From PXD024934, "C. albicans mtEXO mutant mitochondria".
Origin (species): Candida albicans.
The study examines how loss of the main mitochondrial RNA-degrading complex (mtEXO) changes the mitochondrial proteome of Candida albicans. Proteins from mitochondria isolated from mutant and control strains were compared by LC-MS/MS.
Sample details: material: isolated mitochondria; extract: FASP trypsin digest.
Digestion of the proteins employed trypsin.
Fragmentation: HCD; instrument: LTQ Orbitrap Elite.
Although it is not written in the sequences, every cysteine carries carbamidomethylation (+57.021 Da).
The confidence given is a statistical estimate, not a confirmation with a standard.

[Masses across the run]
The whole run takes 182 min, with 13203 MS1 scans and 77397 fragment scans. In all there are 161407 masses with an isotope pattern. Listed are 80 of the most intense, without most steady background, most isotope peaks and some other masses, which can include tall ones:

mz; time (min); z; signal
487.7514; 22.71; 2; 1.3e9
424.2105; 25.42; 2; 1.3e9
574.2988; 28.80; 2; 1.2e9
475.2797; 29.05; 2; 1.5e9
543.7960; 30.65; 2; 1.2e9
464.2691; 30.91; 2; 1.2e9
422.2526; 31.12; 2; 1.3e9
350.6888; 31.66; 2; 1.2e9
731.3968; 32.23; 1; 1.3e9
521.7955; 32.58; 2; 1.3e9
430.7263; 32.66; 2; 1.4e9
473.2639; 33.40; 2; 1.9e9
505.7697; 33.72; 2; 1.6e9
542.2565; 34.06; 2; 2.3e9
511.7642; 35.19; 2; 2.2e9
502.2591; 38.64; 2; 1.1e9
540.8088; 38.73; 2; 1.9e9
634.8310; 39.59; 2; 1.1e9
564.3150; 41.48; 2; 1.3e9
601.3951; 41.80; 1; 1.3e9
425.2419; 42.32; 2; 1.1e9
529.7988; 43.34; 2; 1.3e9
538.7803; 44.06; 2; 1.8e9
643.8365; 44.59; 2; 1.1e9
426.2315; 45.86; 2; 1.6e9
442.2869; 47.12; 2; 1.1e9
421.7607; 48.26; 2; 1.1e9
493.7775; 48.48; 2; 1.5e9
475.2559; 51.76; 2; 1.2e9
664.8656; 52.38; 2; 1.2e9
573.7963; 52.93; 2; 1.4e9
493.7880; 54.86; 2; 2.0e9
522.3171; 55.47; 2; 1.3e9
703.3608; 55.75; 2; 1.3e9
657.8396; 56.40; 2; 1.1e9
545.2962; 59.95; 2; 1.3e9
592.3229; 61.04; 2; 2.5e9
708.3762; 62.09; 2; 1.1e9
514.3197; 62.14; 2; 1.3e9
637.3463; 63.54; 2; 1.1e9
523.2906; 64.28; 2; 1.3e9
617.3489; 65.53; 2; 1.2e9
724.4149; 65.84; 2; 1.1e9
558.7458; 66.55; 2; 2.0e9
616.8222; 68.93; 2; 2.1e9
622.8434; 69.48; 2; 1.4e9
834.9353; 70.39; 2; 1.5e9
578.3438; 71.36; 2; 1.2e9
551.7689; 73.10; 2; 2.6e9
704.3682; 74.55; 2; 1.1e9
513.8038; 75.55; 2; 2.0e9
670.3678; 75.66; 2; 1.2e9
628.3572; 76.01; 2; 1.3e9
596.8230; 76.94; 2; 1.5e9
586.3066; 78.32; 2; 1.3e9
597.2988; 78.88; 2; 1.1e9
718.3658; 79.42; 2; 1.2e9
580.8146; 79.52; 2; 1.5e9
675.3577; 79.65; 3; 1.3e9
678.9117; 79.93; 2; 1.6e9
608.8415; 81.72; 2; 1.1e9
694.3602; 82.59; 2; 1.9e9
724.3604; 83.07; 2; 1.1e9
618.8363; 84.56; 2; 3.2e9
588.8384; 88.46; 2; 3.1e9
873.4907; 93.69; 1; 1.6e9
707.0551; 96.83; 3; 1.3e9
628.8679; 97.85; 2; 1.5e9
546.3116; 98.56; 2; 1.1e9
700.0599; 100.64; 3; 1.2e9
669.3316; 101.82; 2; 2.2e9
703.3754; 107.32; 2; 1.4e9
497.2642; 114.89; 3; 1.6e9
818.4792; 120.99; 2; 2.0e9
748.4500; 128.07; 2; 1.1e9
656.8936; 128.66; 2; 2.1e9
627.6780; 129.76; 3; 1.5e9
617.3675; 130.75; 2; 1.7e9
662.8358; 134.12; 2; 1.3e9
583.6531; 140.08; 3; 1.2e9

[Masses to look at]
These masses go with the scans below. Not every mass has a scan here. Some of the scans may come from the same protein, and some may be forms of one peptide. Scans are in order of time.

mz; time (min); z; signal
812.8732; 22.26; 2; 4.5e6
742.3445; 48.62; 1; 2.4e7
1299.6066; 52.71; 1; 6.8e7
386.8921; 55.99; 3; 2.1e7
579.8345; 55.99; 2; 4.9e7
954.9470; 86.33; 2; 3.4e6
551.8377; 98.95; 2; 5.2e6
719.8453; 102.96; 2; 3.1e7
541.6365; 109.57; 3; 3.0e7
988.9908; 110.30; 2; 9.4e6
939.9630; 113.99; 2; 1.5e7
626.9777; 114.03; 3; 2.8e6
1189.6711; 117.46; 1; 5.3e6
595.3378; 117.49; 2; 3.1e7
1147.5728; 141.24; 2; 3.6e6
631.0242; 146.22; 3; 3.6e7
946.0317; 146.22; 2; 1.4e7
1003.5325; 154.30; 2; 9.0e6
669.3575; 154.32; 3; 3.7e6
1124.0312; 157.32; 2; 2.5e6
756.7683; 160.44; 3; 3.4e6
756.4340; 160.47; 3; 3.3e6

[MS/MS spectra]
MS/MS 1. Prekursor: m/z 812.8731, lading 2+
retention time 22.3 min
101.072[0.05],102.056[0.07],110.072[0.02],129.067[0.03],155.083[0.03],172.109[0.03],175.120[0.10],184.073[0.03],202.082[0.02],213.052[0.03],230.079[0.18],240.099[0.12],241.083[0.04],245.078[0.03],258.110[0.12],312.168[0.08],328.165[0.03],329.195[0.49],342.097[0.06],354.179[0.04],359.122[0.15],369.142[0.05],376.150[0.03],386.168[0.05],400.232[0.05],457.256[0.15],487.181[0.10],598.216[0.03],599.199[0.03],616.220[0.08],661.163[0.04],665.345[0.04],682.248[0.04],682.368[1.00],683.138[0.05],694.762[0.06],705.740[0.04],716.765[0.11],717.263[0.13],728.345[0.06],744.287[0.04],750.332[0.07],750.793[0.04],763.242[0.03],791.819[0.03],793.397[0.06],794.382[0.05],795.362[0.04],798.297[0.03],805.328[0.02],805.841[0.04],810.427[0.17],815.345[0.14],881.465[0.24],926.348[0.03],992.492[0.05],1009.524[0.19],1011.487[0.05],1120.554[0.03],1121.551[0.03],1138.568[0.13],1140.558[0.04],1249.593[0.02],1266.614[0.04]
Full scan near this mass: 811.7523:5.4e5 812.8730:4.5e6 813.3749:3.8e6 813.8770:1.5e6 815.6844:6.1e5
Matches:
- NDEQEQAQPQGAPGR 99%
Marked peaks: 101.072 imm. Q; 102.056 imm. E; 129.067 GA internal; 155.083 PG internal; 175.120 y_1; 202.082 a_2; 213.052 b_2-NH3; 230.079 b_2; 240.099 EQ-H2O internal; 245.078 DE internal; 258.110 EQ internal; 312.168 y_3-NH3; 328.165 QAQ internal; 329.195 y_3; 342.097 b_3-NH3; 354.179 QPQ internal; 359.122 b_3; 386.168 QEQ internal; 400.232 y_4; 457.256 y_5; 487.181 b_4; 598.216 b_5-H2O; 599.199 b_5-NH3; 616.220 b_5; 665.345 y_7-NH3; 682.368 y_7; 744.287 b_6; 793.397 y_8-NH3; 798.297 b_7-NH3; 810.427 y_8; 881.465 y_9; 926.348 b_8-NH3; 992.492 y_10-NH3; 1009.524 y_10; 1120.554 y_11-H2O; 1121.551 y_11-NH3; 1138.568 y_11; 1249.593 y_12-NH3

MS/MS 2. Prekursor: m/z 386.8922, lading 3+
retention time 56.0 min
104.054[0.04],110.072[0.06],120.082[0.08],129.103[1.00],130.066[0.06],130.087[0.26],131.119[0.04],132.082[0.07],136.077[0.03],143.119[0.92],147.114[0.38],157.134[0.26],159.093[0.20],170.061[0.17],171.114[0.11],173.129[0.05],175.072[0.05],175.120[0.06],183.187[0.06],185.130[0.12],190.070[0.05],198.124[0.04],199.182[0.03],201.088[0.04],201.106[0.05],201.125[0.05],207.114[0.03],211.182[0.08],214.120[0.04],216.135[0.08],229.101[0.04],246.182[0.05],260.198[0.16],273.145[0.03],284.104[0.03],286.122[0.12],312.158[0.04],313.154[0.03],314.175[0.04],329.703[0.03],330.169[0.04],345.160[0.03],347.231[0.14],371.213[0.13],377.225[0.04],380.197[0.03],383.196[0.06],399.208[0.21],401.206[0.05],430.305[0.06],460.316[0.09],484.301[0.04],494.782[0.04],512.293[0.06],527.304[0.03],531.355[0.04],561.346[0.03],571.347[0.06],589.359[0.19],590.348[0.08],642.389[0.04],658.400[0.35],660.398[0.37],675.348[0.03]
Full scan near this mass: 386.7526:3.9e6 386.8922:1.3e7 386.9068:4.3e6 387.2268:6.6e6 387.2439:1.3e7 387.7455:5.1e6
Matches:
- GLDSKPMGLIK 99%
Marked peaks: 104.054 imm. M; 129.103 y_1-H2O; 130.087 y_1-NH3; 143.119 a_2; 147.114 y_1; 171.114 b_2; 260.198 y_2; 286.122 PMG internal; 329.703 y_6++; 399.208 PMGL internal; 430.305 y_4; 494.782 y_9++; 512.293 PMGLI internal; 561.346 y_5; 658.400 y_6

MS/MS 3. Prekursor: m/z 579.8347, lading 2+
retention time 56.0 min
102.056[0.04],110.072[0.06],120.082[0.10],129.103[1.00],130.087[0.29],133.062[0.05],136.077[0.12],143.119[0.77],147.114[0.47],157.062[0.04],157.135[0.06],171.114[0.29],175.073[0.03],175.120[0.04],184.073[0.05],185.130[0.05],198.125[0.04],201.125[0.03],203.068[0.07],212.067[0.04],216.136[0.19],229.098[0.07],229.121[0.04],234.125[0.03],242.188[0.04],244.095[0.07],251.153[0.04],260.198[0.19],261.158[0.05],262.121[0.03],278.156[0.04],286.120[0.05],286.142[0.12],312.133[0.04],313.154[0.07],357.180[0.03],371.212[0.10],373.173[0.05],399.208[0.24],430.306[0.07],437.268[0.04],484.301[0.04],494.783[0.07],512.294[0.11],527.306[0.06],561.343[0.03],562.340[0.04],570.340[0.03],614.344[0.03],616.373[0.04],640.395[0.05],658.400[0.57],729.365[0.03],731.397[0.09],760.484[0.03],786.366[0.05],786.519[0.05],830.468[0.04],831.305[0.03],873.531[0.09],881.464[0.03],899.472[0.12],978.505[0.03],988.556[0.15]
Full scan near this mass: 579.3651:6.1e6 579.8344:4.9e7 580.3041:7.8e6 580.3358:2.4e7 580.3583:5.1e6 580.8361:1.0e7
The same neutral mass as scan 2, at another charge and at about the same time. Shared peaks include that scan's b_2, y_1, y_2, y_4, y_5, y_6 and y_9++.
Matches:
- GLDSKPMGLIK 99%
Marked peaks: 129.103 y_1-H2O; 130.087 y_1-NH3; 143.119 a_2; 147.114 y_1; 171.114 b_2; 175.073 DS-CO internal; 198.125 SK-H2O internal; 201.125 LD-CO internal; 203.068 DS internal; 216.136 SK internal; 229.121 LD internal; 242.188 y_2-H2O; 260.198 y_2; 286.142 b_3; 373.173 b_4; 399.208 PMGL internal; 430.306 y_4; 437.268 y_8++; 494.783 y_9++; 512.294 PMGLI internal; 561.343 y_5; 658.400 y_6; 729.365 b_7; 873.531 y_8; 881.464 b_9-H2O; 899.472 b_9; 988.556 y_9

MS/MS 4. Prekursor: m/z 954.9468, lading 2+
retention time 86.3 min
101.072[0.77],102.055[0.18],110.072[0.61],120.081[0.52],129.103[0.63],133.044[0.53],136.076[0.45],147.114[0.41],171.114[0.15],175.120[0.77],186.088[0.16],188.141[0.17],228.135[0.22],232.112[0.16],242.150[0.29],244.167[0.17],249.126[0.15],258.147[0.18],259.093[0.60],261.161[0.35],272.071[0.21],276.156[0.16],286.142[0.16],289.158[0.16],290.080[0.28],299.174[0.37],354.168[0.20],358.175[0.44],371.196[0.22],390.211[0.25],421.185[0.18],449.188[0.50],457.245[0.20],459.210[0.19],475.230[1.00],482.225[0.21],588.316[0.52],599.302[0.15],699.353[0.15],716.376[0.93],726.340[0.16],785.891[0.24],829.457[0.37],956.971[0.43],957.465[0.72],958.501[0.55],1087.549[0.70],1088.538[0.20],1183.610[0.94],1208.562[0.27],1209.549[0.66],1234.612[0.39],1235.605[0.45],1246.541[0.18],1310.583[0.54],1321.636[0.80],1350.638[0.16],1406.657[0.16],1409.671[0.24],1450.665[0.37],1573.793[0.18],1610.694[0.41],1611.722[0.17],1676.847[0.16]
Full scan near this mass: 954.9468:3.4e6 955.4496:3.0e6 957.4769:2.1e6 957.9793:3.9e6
Matches:
- LGQCESFEEIQIGNER 99%
Marked peaks: 101.072 imm. Q; 102.055 imm. E; 120.081 imm. F; 133.044 imm. C(cam); 171.114 b_2; 175.120 y_1; 299.174 b_3; 371.196 EIQ internal; 459.210 b_4; 475.230 y_4; 588.316 y_5; 699.353 y_6-NH3; 716.376 y_6; 829.457 y_7; 958.501 y_8; 1087.549 y_9; 1234.612 y_10; 1235.605 y_10 isotope; 1321.636 y_11; 1450.665 y_12; 1610.694 y_13

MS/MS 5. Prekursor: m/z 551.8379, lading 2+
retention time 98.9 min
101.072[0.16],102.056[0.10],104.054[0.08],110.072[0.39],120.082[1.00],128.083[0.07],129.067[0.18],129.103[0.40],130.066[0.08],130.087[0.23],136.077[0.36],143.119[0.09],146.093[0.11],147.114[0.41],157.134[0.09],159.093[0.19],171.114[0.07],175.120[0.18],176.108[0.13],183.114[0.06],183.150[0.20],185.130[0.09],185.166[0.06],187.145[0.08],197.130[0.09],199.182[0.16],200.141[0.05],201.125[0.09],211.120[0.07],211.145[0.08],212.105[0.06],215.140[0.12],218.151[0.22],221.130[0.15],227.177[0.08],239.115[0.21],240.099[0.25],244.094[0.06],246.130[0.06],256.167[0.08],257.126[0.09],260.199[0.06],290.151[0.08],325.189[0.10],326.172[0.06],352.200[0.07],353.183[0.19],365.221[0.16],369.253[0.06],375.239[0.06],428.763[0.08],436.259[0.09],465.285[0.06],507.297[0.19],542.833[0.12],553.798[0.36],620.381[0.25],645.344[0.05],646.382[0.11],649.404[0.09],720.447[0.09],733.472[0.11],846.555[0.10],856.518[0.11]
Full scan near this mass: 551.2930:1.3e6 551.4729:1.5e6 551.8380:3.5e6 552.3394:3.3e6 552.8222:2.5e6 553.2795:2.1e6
Matches:
- QQLIIAAFAK 99%
Marked peaks: 101.072 a_1; 120.082 imm. F; 129.103 y_1-H2O; 130.087 y_1-NH3; 147.114 y_1; 157.134 IA-CO internal; 185.130 IA internal; 199.182 LI-CO internal; 200.141 y_2-H2O; 201.125 y_2-NH3; 218.151 y_2; 227.177 LI internal; 239.115 b_2-H2O; 240.099 b_2-NH3; 256.167 IAA internal; 257.126 b_2; 290.151 AAF internal; 352.200 b_3-H2O; 353.183 b_3-NH3; 365.221 y_3; 369.253 IIAA internal; 436.259 y_4; 465.285 b_4-H2O; 507.297 y_5; 542.833 parent-H2O++; 620.381 y_6; 649.404 b_6-H2O; 720.447 b_7-H2O; 733.472 y_7; 846.555 y_8

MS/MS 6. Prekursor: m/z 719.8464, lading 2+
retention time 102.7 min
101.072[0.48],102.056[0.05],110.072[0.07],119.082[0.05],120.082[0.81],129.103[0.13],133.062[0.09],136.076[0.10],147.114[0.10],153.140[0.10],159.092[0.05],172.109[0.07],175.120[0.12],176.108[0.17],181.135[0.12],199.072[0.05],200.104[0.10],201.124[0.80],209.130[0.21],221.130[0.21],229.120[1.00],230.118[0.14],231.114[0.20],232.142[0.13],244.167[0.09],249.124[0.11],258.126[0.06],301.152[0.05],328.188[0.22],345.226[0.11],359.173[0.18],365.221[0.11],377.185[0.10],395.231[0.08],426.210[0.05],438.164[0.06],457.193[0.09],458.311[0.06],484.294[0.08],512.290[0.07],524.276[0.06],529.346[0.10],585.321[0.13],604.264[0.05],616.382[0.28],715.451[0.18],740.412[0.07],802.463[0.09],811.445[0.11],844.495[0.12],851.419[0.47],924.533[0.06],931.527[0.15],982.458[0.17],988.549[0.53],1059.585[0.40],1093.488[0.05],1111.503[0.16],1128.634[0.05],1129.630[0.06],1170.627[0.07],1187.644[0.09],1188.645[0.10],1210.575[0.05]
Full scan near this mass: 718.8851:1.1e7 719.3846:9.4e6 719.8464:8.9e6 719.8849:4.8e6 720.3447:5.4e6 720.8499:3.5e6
Matches:
- DLVEMPTEEFTK 99%
Marked peaks: 102.056 imm. E; 120.082 imm. F; 129.103 y_1-H2O; 147.114 y_1; 201.124 a_2; 229.120 b_2; 328.188 b_3; 395.231 y_3; 426.210 y_7++; 457.193 PTEE internal; 524.276 y_4; 604.264 PTEEF internal; 851.419 y_7; 982.458 y_8; 1093.488 y_9-H2O; 1111.503 y_9; 1210.575 y_10

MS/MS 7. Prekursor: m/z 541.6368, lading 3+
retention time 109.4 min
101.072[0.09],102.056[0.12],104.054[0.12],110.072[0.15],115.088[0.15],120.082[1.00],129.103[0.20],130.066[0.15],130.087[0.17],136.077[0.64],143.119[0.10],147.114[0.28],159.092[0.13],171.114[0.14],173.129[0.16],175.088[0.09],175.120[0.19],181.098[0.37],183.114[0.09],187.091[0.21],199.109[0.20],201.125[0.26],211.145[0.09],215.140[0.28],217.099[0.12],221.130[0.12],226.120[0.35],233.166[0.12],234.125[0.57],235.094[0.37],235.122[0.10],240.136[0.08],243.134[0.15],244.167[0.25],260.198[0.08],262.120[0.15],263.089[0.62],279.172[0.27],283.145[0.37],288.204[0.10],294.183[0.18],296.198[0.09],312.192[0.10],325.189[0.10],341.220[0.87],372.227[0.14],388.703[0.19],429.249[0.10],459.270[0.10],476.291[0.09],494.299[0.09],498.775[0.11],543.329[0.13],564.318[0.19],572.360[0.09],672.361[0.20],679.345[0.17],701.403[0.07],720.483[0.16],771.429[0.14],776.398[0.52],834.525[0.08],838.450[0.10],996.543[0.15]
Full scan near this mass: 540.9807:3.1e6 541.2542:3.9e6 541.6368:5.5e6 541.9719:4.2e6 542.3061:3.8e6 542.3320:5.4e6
Matches:
- NFIEDGINPHLIIK 90%
Marked peaks: 102.056 imm. E; 110.072 imm. H; 120.082 imm. F; 129.103 y_1-H2O; 130.087 y_1-NH3; 147.114 y_1; 234.125 a_2; 260.198 y_2; 262.120 b_2; 325.189 INP internal; 720.483 y_6; 834.525 y_7
Further peaks fit a co-eluting peptide: LSIPTLPQVTTEPPK [z=3] - 201.125 b_2; 244.167 y_2; 341.220 y_3; 672.361 y_6; 771.429 y_7; 996.543 y_9

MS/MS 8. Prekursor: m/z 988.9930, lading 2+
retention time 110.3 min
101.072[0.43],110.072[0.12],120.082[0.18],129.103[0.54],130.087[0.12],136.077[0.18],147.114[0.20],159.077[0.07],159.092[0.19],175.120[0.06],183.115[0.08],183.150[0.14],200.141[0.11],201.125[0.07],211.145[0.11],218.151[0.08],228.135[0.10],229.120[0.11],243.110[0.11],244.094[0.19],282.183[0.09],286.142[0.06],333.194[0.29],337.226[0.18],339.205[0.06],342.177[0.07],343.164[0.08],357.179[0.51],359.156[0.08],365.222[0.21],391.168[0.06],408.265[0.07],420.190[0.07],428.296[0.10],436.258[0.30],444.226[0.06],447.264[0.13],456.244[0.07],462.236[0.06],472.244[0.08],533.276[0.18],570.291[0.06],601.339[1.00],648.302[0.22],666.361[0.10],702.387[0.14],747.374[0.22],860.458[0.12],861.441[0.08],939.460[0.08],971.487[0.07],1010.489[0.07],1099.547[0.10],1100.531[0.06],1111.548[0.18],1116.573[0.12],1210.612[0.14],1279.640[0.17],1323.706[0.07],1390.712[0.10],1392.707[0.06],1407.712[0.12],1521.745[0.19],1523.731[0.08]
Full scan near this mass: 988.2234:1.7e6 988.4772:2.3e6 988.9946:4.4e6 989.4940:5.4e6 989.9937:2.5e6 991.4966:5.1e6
Matches:
- IDQVNQYQQIVDAEWK 99%
Marked peaks: 101.072 imm. Q; 129.103 y_1-H2O; 130.087 y_1-NH3; 136.077 imm. Y; 147.114 y_1; 159.092 imm. W; 201.125 a_2; 229.120 b_2; 286.142 VDA internal; 333.194 y_2; 342.177 QVN internal; 343.164 DQV internal; 357.179 b_3; 420.190 QYQ internal; 444.226 y_3-H2O; 456.244 b_4; 462.236 y_3; 533.276 y_4; 570.291 b_5; 648.302 y_5; 747.374 y_6; 860.458 y_7; 971.487 y_8-NH3; 1099.547 y_9-NH3; 1116.573 y_9; 1279.640 y_10; 1521.745 y_12
Further peaks fit a co-eluting peptide: TGEAFM[+15.9949]IVTATGDSTFVGR [z=2] - 159.077 b_2; 175.120 y_1; 359.156 b_4; 666.361 y_6; 939.460 y_9; 1111.548 y_11; 1210.612 y_12; 1323.706 y_13

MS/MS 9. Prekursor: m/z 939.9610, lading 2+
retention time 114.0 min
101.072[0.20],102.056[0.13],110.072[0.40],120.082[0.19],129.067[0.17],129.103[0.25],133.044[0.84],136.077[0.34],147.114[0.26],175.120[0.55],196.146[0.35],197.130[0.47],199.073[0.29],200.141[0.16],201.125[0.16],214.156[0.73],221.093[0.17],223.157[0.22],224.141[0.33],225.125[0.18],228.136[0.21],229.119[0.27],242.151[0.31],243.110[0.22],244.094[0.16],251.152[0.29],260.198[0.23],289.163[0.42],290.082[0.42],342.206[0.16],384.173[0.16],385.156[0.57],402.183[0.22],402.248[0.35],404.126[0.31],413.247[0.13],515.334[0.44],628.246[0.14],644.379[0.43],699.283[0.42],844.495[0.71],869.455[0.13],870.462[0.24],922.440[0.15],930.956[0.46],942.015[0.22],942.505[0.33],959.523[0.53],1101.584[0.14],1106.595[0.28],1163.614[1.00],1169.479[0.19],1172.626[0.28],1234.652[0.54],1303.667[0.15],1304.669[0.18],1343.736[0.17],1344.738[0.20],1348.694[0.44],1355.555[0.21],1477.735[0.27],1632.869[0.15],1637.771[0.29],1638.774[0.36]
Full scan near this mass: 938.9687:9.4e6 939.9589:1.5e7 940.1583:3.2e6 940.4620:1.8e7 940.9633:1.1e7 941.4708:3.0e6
Matches:
- QLCENAGFDSIELLNR 99%
Marked peaks: 101.072 a_1; 102.056 imm. E; 120.082 imm. F; 129.067 AG internal; 133.044 imm. C(cam); 175.120 y_1; 200.141 LN-CO internal; 201.125 SI internal; 214.156 a_2; 224.141 b_2-H2O; 225.125 b_2-NH3; 228.136 LN internal; 242.151 b_2; 243.110 NAG internal; 244.094 EN internal; 289.163 y_2; 290.082 CE internal; 384.173 b_3-H2O; 385.156 b_3-NH3; 402.183 b_3; 402.248 y_3; 404.126 CEN internal; 515.334 y_4; 628.246 b_5-NH3; 644.379 y_5; 699.283 b_6-NH3; 844.495 y_7; 930.956 parent-H2O++; 959.523 y_8; 1106.595 y_9; 1163.614 y_10; 1234.652 y_11; 1348.694 y_12; 1477.735 y_13; 1637.771 y_14; 1638.774 y_14 isotope

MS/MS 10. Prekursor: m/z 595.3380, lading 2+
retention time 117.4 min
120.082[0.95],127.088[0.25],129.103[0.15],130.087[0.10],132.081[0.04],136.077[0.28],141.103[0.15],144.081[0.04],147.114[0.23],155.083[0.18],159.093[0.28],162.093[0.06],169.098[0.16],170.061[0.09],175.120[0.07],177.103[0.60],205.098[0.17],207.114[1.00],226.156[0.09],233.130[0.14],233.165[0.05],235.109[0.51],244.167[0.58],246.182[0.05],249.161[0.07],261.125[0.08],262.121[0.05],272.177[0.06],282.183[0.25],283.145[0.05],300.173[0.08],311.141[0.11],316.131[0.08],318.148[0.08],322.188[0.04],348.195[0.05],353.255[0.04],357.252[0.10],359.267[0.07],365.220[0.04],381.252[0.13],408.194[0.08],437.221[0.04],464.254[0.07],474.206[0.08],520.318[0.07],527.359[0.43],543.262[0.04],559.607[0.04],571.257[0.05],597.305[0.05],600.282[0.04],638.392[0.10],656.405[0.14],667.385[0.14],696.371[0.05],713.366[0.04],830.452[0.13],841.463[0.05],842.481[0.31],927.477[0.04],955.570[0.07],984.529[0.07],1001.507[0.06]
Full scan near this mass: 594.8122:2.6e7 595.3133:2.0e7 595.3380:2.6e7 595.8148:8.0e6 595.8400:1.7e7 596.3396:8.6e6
Matches:
- SFIWEPALVK 99%
Marked peaks: 120.082 imm. F; 129.103 y_1-H2O; 130.087 y_1-NH3; 141.103 PA-CO internal; 147.114 y_1; 159.093 imm. W; 169.098 PA internal; 207.114 a_2; 235.109 b_2; 246.182 y_2; 272.177 IW-CO internal; 282.183 PAL internal; 300.173 IW internal; 316.131 WE internal; 348.195 b_3; 359.267 y_3; 381.252 PALV internal; 527.359 y_5; 638.392 y_6-H2O; 656.405 y_6; 842.481 y_7; 955.570 y_8
Further peaks fit a co-eluting peptide: GFGPYFYLPK [z=2] - 205.098 b_2; 244.167 y_2; 262.121 b_3; 357.252 y_3; 520.318 y_4; 667.385 y_5; 830.452 y_6; 984.529 y_8

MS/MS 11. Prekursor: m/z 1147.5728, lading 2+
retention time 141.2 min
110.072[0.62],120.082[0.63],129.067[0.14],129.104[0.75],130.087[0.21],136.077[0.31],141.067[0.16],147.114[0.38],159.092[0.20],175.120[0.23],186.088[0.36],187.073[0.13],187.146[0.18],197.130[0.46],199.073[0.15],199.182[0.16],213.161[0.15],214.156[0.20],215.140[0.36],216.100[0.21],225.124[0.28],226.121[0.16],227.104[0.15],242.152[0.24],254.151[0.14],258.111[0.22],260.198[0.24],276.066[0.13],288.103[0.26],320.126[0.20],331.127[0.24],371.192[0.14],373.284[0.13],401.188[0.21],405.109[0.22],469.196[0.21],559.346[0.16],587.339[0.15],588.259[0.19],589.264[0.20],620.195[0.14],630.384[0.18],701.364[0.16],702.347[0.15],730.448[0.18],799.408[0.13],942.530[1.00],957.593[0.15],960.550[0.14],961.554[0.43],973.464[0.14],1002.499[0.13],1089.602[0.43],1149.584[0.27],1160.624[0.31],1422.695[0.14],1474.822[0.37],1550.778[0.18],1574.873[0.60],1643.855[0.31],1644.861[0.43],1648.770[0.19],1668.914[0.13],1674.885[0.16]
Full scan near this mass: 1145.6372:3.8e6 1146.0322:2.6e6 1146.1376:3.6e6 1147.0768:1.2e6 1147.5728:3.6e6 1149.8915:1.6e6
Matches:
- SQDCEVGDGTTSVTIIAGELLK via the M+1 peak 90%
Marked peaks: 129.104 y_1-H2O; 130.087 y_1-NH3; 147.114 y_1; 199.073 b_2-NH3; 216.100 b_2; 260.198 y_2; 331.127 b_3; 373.284 y_3; 559.346 y_5; 620.195 b_5; 630.384 y_6; 957.593 y_9; 1574.873 y_16

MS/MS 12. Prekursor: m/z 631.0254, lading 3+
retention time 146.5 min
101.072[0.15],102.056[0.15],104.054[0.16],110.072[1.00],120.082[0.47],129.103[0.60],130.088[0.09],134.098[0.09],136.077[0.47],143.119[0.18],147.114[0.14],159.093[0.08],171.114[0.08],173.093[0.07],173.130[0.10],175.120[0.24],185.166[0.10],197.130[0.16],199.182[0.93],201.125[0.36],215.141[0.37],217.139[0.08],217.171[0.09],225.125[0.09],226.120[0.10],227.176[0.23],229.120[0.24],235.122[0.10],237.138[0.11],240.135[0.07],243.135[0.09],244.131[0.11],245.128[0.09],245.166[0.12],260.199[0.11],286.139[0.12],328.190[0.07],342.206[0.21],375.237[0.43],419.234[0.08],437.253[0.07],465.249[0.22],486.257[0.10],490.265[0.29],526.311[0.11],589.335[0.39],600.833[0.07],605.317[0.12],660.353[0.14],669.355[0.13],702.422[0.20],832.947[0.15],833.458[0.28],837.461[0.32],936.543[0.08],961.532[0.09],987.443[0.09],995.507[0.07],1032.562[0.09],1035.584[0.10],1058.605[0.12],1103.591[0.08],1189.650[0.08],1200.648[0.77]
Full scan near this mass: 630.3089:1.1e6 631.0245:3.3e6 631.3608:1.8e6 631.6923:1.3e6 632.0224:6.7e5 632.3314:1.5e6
Matches:
- LLDIVHPAAQMLVDISR 99%
Marked peaks: 101.072 imm. Q; 104.054 imm. M; 110.072 imm. H; 173.130 IS-CO internal; 175.120 y_1; 199.182 a_2; 201.125 IS internal; 227.176 b_2; 229.120 LD internal; 235.122 HP internal; 237.138 VH internal; 240.135 PAA internal; 245.128 y_2-NH3; 328.190 DIV internal; 342.206 b_3; 375.237 y_3; 465.249 DIVH internal; 490.265 y_4; 589.335 y_5; 600.833 y_11++; 660.353 y_12-H2O++; 669.355 y_12++; 702.422 y_6; 832.947 y_15++; 833.458 y_7; 961.532 y_8; 1032.562 y_9; 1058.605 b_10; 1103.591 y_10; 1189.650 b_11; 1200.648 y_11

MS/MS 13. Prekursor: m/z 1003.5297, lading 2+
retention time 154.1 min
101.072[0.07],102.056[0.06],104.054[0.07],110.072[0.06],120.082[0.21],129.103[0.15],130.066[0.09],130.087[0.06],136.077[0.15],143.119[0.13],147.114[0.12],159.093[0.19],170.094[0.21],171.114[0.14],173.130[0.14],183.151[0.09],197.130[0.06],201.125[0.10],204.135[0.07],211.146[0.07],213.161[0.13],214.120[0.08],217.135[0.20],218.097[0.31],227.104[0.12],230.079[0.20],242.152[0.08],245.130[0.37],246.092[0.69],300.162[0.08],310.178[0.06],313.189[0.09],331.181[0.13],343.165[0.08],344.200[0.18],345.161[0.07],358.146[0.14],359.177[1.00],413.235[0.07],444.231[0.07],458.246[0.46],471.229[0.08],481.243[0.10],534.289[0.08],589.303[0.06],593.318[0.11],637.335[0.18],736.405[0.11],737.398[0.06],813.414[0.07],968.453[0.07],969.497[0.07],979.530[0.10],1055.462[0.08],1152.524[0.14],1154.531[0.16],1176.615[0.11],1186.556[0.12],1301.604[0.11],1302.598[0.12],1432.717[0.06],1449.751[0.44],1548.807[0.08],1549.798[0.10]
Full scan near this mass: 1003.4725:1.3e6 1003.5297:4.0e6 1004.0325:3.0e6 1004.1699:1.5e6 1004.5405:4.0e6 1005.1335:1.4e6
Matches:
- NMIVVPEMIGSVVGVYNGK 99%
Marked peaks: 102.056 imm. E; 104.054 imm. M; 129.103 y_1-H2O; 130.087 y_1-NH3; 136.077 imm. Y; 143.119 IG-CO internal; 147.114 y_1; 171.114 IG internal; 197.130 VP internal; 204.135 y_2; 213.161 IV internal; 218.097 a_2; 227.104 PE internal; 246.092 b_2; 331.181 a_3; 344.200 MIV internal; 358.146 PEM internal; 359.177 b_3; 458.246 b_4; 471.229 PEMI internal; 481.243 y_4; 637.335 y_6; 736.405 y_7; 979.530 y_10; 1432.717 y_14-NH3; 1449.751 y_14; 1548.807 y_15; 1549.798 y_15 isotope

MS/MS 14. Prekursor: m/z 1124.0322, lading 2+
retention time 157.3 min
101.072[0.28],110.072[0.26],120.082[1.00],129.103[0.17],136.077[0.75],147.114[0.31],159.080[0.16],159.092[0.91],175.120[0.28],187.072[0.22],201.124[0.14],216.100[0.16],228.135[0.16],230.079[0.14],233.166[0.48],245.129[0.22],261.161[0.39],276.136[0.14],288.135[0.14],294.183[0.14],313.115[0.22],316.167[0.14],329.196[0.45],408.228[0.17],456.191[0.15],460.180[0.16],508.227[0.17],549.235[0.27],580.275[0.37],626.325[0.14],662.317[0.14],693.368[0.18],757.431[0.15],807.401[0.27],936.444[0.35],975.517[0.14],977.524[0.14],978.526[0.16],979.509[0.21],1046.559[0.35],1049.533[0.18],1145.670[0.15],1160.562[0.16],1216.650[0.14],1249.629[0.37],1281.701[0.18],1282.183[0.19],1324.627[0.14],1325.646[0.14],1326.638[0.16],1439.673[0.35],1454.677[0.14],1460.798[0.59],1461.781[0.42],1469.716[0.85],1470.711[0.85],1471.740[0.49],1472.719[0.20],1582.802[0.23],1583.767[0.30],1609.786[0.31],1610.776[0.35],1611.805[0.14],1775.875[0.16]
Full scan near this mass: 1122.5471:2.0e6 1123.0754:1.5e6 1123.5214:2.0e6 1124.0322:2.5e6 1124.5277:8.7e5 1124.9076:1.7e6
Matches:
- GETWYGIDFQLENIGDNFK via the M+1 peak 98%
Marked peaks: 101.072 imm. Q; 120.082 imm. F; 129.103 y_1-H2O; 136.077 imm. Y; 147.114 y_1; 159.080 a_2; 159.092 imm. W; 187.072 b_2; 294.183 y_2; 408.228 y_3; 456.191 b_4-H2O; 580.275 y_5; 693.368 y_6; 807.401 y_7; 936.444 y_8; 1049.533 y_9; 1160.562 y_10-NH3; 1439.673 b_12; 1609.786 y_14

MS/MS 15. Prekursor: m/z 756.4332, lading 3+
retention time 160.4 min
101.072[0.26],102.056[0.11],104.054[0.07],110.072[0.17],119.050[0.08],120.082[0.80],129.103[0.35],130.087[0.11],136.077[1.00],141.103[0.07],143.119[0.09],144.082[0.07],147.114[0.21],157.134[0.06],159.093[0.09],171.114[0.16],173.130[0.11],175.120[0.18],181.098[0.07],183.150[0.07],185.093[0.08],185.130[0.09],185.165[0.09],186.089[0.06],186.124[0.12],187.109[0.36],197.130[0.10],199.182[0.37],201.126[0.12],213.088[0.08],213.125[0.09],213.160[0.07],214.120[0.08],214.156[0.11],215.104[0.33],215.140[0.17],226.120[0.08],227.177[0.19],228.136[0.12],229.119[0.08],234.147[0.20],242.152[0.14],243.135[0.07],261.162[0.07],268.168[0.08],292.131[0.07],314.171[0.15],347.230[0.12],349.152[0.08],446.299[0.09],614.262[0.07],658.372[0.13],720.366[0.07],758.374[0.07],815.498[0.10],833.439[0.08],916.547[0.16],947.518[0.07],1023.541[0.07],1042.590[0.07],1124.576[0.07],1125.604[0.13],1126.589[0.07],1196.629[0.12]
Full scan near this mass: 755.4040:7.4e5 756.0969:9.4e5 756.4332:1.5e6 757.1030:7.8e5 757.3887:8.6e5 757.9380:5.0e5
Matches:
- IIFDKLESIYQTGAQIVLSK via the M+1 peak 90%
Marked peaks: 101.072 imm. Q; 102.056 imm. E; 120.082 imm. F; 129.103 y_1-H2O; 130.087 y_1-NH3; 136.077 imm. Y; 147.114 y_1; 199.182 a_2; 215.140 y_4-NH3++; 227.177 b_2; 234.147 y_2; 347.230 y_3; 446.299 y_4; 815.498 y_8; 916.547 y_9; 1042.590 b_9-NH3

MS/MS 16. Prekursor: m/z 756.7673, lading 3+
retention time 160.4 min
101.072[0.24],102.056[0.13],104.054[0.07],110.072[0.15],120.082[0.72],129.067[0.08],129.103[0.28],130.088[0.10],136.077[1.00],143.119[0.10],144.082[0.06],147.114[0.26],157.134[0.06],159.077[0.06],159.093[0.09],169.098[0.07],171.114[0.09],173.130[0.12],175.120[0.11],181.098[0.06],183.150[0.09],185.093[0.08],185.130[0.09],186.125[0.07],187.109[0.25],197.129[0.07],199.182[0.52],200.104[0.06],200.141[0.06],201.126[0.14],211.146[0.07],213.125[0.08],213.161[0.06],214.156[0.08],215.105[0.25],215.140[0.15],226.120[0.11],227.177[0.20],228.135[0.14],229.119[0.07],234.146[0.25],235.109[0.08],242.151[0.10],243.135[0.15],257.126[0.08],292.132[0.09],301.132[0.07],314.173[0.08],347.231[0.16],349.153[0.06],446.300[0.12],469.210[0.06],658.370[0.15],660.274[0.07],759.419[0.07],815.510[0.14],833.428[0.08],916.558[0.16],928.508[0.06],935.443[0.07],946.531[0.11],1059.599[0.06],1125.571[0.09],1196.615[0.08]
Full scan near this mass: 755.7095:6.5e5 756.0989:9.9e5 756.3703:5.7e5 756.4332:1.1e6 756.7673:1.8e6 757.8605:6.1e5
Matches:
- IIFDKLESIYQTGAQIVLSK via the M+2 peak 90%
Marked peaks: 101.072 imm. Q; 102.056 imm. E; 120.082 imm. F; 129.067 GA internal; 129.103 y_1-H2O; 130.088 y_1-NH3; 136.077 imm. Y; 147.114 y_1; 159.077 TG internal; 173.130 SI-CO internal; 199.182 a_2; 200.104 AQ internal; 201.126 SI internal; 213.161 IV internal; 214.156 QI-CO internal; 215.140 y_4-NH3++; 227.177 b_2; 234.146 y_2; 242.151 QI internal; 243.135 LE internal; 257.126 GAQ internal; 292.132 YQ internal; 347.231 y_3; 446.300 y_4; 815.510 y_8; 916.558 y_9; 946.531 b_8

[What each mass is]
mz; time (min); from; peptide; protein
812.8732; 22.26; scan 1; NDEQEQAQPQGAPGR; CCT7
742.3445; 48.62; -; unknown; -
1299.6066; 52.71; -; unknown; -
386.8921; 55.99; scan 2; GLDSKPMGLIK; RPS15
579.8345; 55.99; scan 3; GLDSKPMGLIK; RPS15
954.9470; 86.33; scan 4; LGQCESFEEIQIGNER; CCT7
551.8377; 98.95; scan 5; QQLIIAAFAK; CCT7
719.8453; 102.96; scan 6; DLVEMPTEEFTK; RPS15
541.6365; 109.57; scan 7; NFIEDGINPHLIIK; CCT7
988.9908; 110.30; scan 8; IDQVNQYQQIVDAEWK; CCT7
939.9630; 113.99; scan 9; QLCENAGFDSIELLNR; CCT7
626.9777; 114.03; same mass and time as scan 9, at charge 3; QLCENAGFDSIELLNR; CCT7
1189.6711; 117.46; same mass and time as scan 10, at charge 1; SFIWEPALVK; CCT7
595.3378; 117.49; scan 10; SFIWEPALVK; CCT7
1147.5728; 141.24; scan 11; SQDCEVGDGTTSVTIIAGELLK via the M+1 peak; CCT7
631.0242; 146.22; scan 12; LLDIVHPAAQMLVDISR; CCT7
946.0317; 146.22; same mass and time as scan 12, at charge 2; LLDIVHPAAQMLVDISR; CCT7
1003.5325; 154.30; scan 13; NMIVVPEMIGSVVGVYNGK; RPS15
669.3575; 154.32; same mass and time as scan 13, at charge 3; NMIVVPEMIGSVVGVYNGK; RPS15
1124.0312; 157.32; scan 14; GETWYGIDFQLENIGDNFK via the M+1 peak; CCT7
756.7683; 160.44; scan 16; IIFDKLESIYQTGAQIVLSK via the M+2 peak; CCT7
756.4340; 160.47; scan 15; IIFDKLESIYQTGAQIVLSK via the M+1 peak; CCT7

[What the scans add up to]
- Scans 1, 4, 5, 7, 8, 9, 10, 11, 12, 14, 15 and 16: 11 peptides of T-complex protein 1 subunit eta (CCT7, Q59YH4). These scans cover residues 72-110, 114-127, 264-299, 350-365, 439-448, 456-471, 479-507 and 530-544 of its 549 residues.
- Scans 2, 3, 6 and 13: 3 peptides of Small ribosomal subunit protein uS19 (RPS15, A0A1D8PK22). These scans cover residues 24-35, 48-58 and 82-100 of its 142 residues.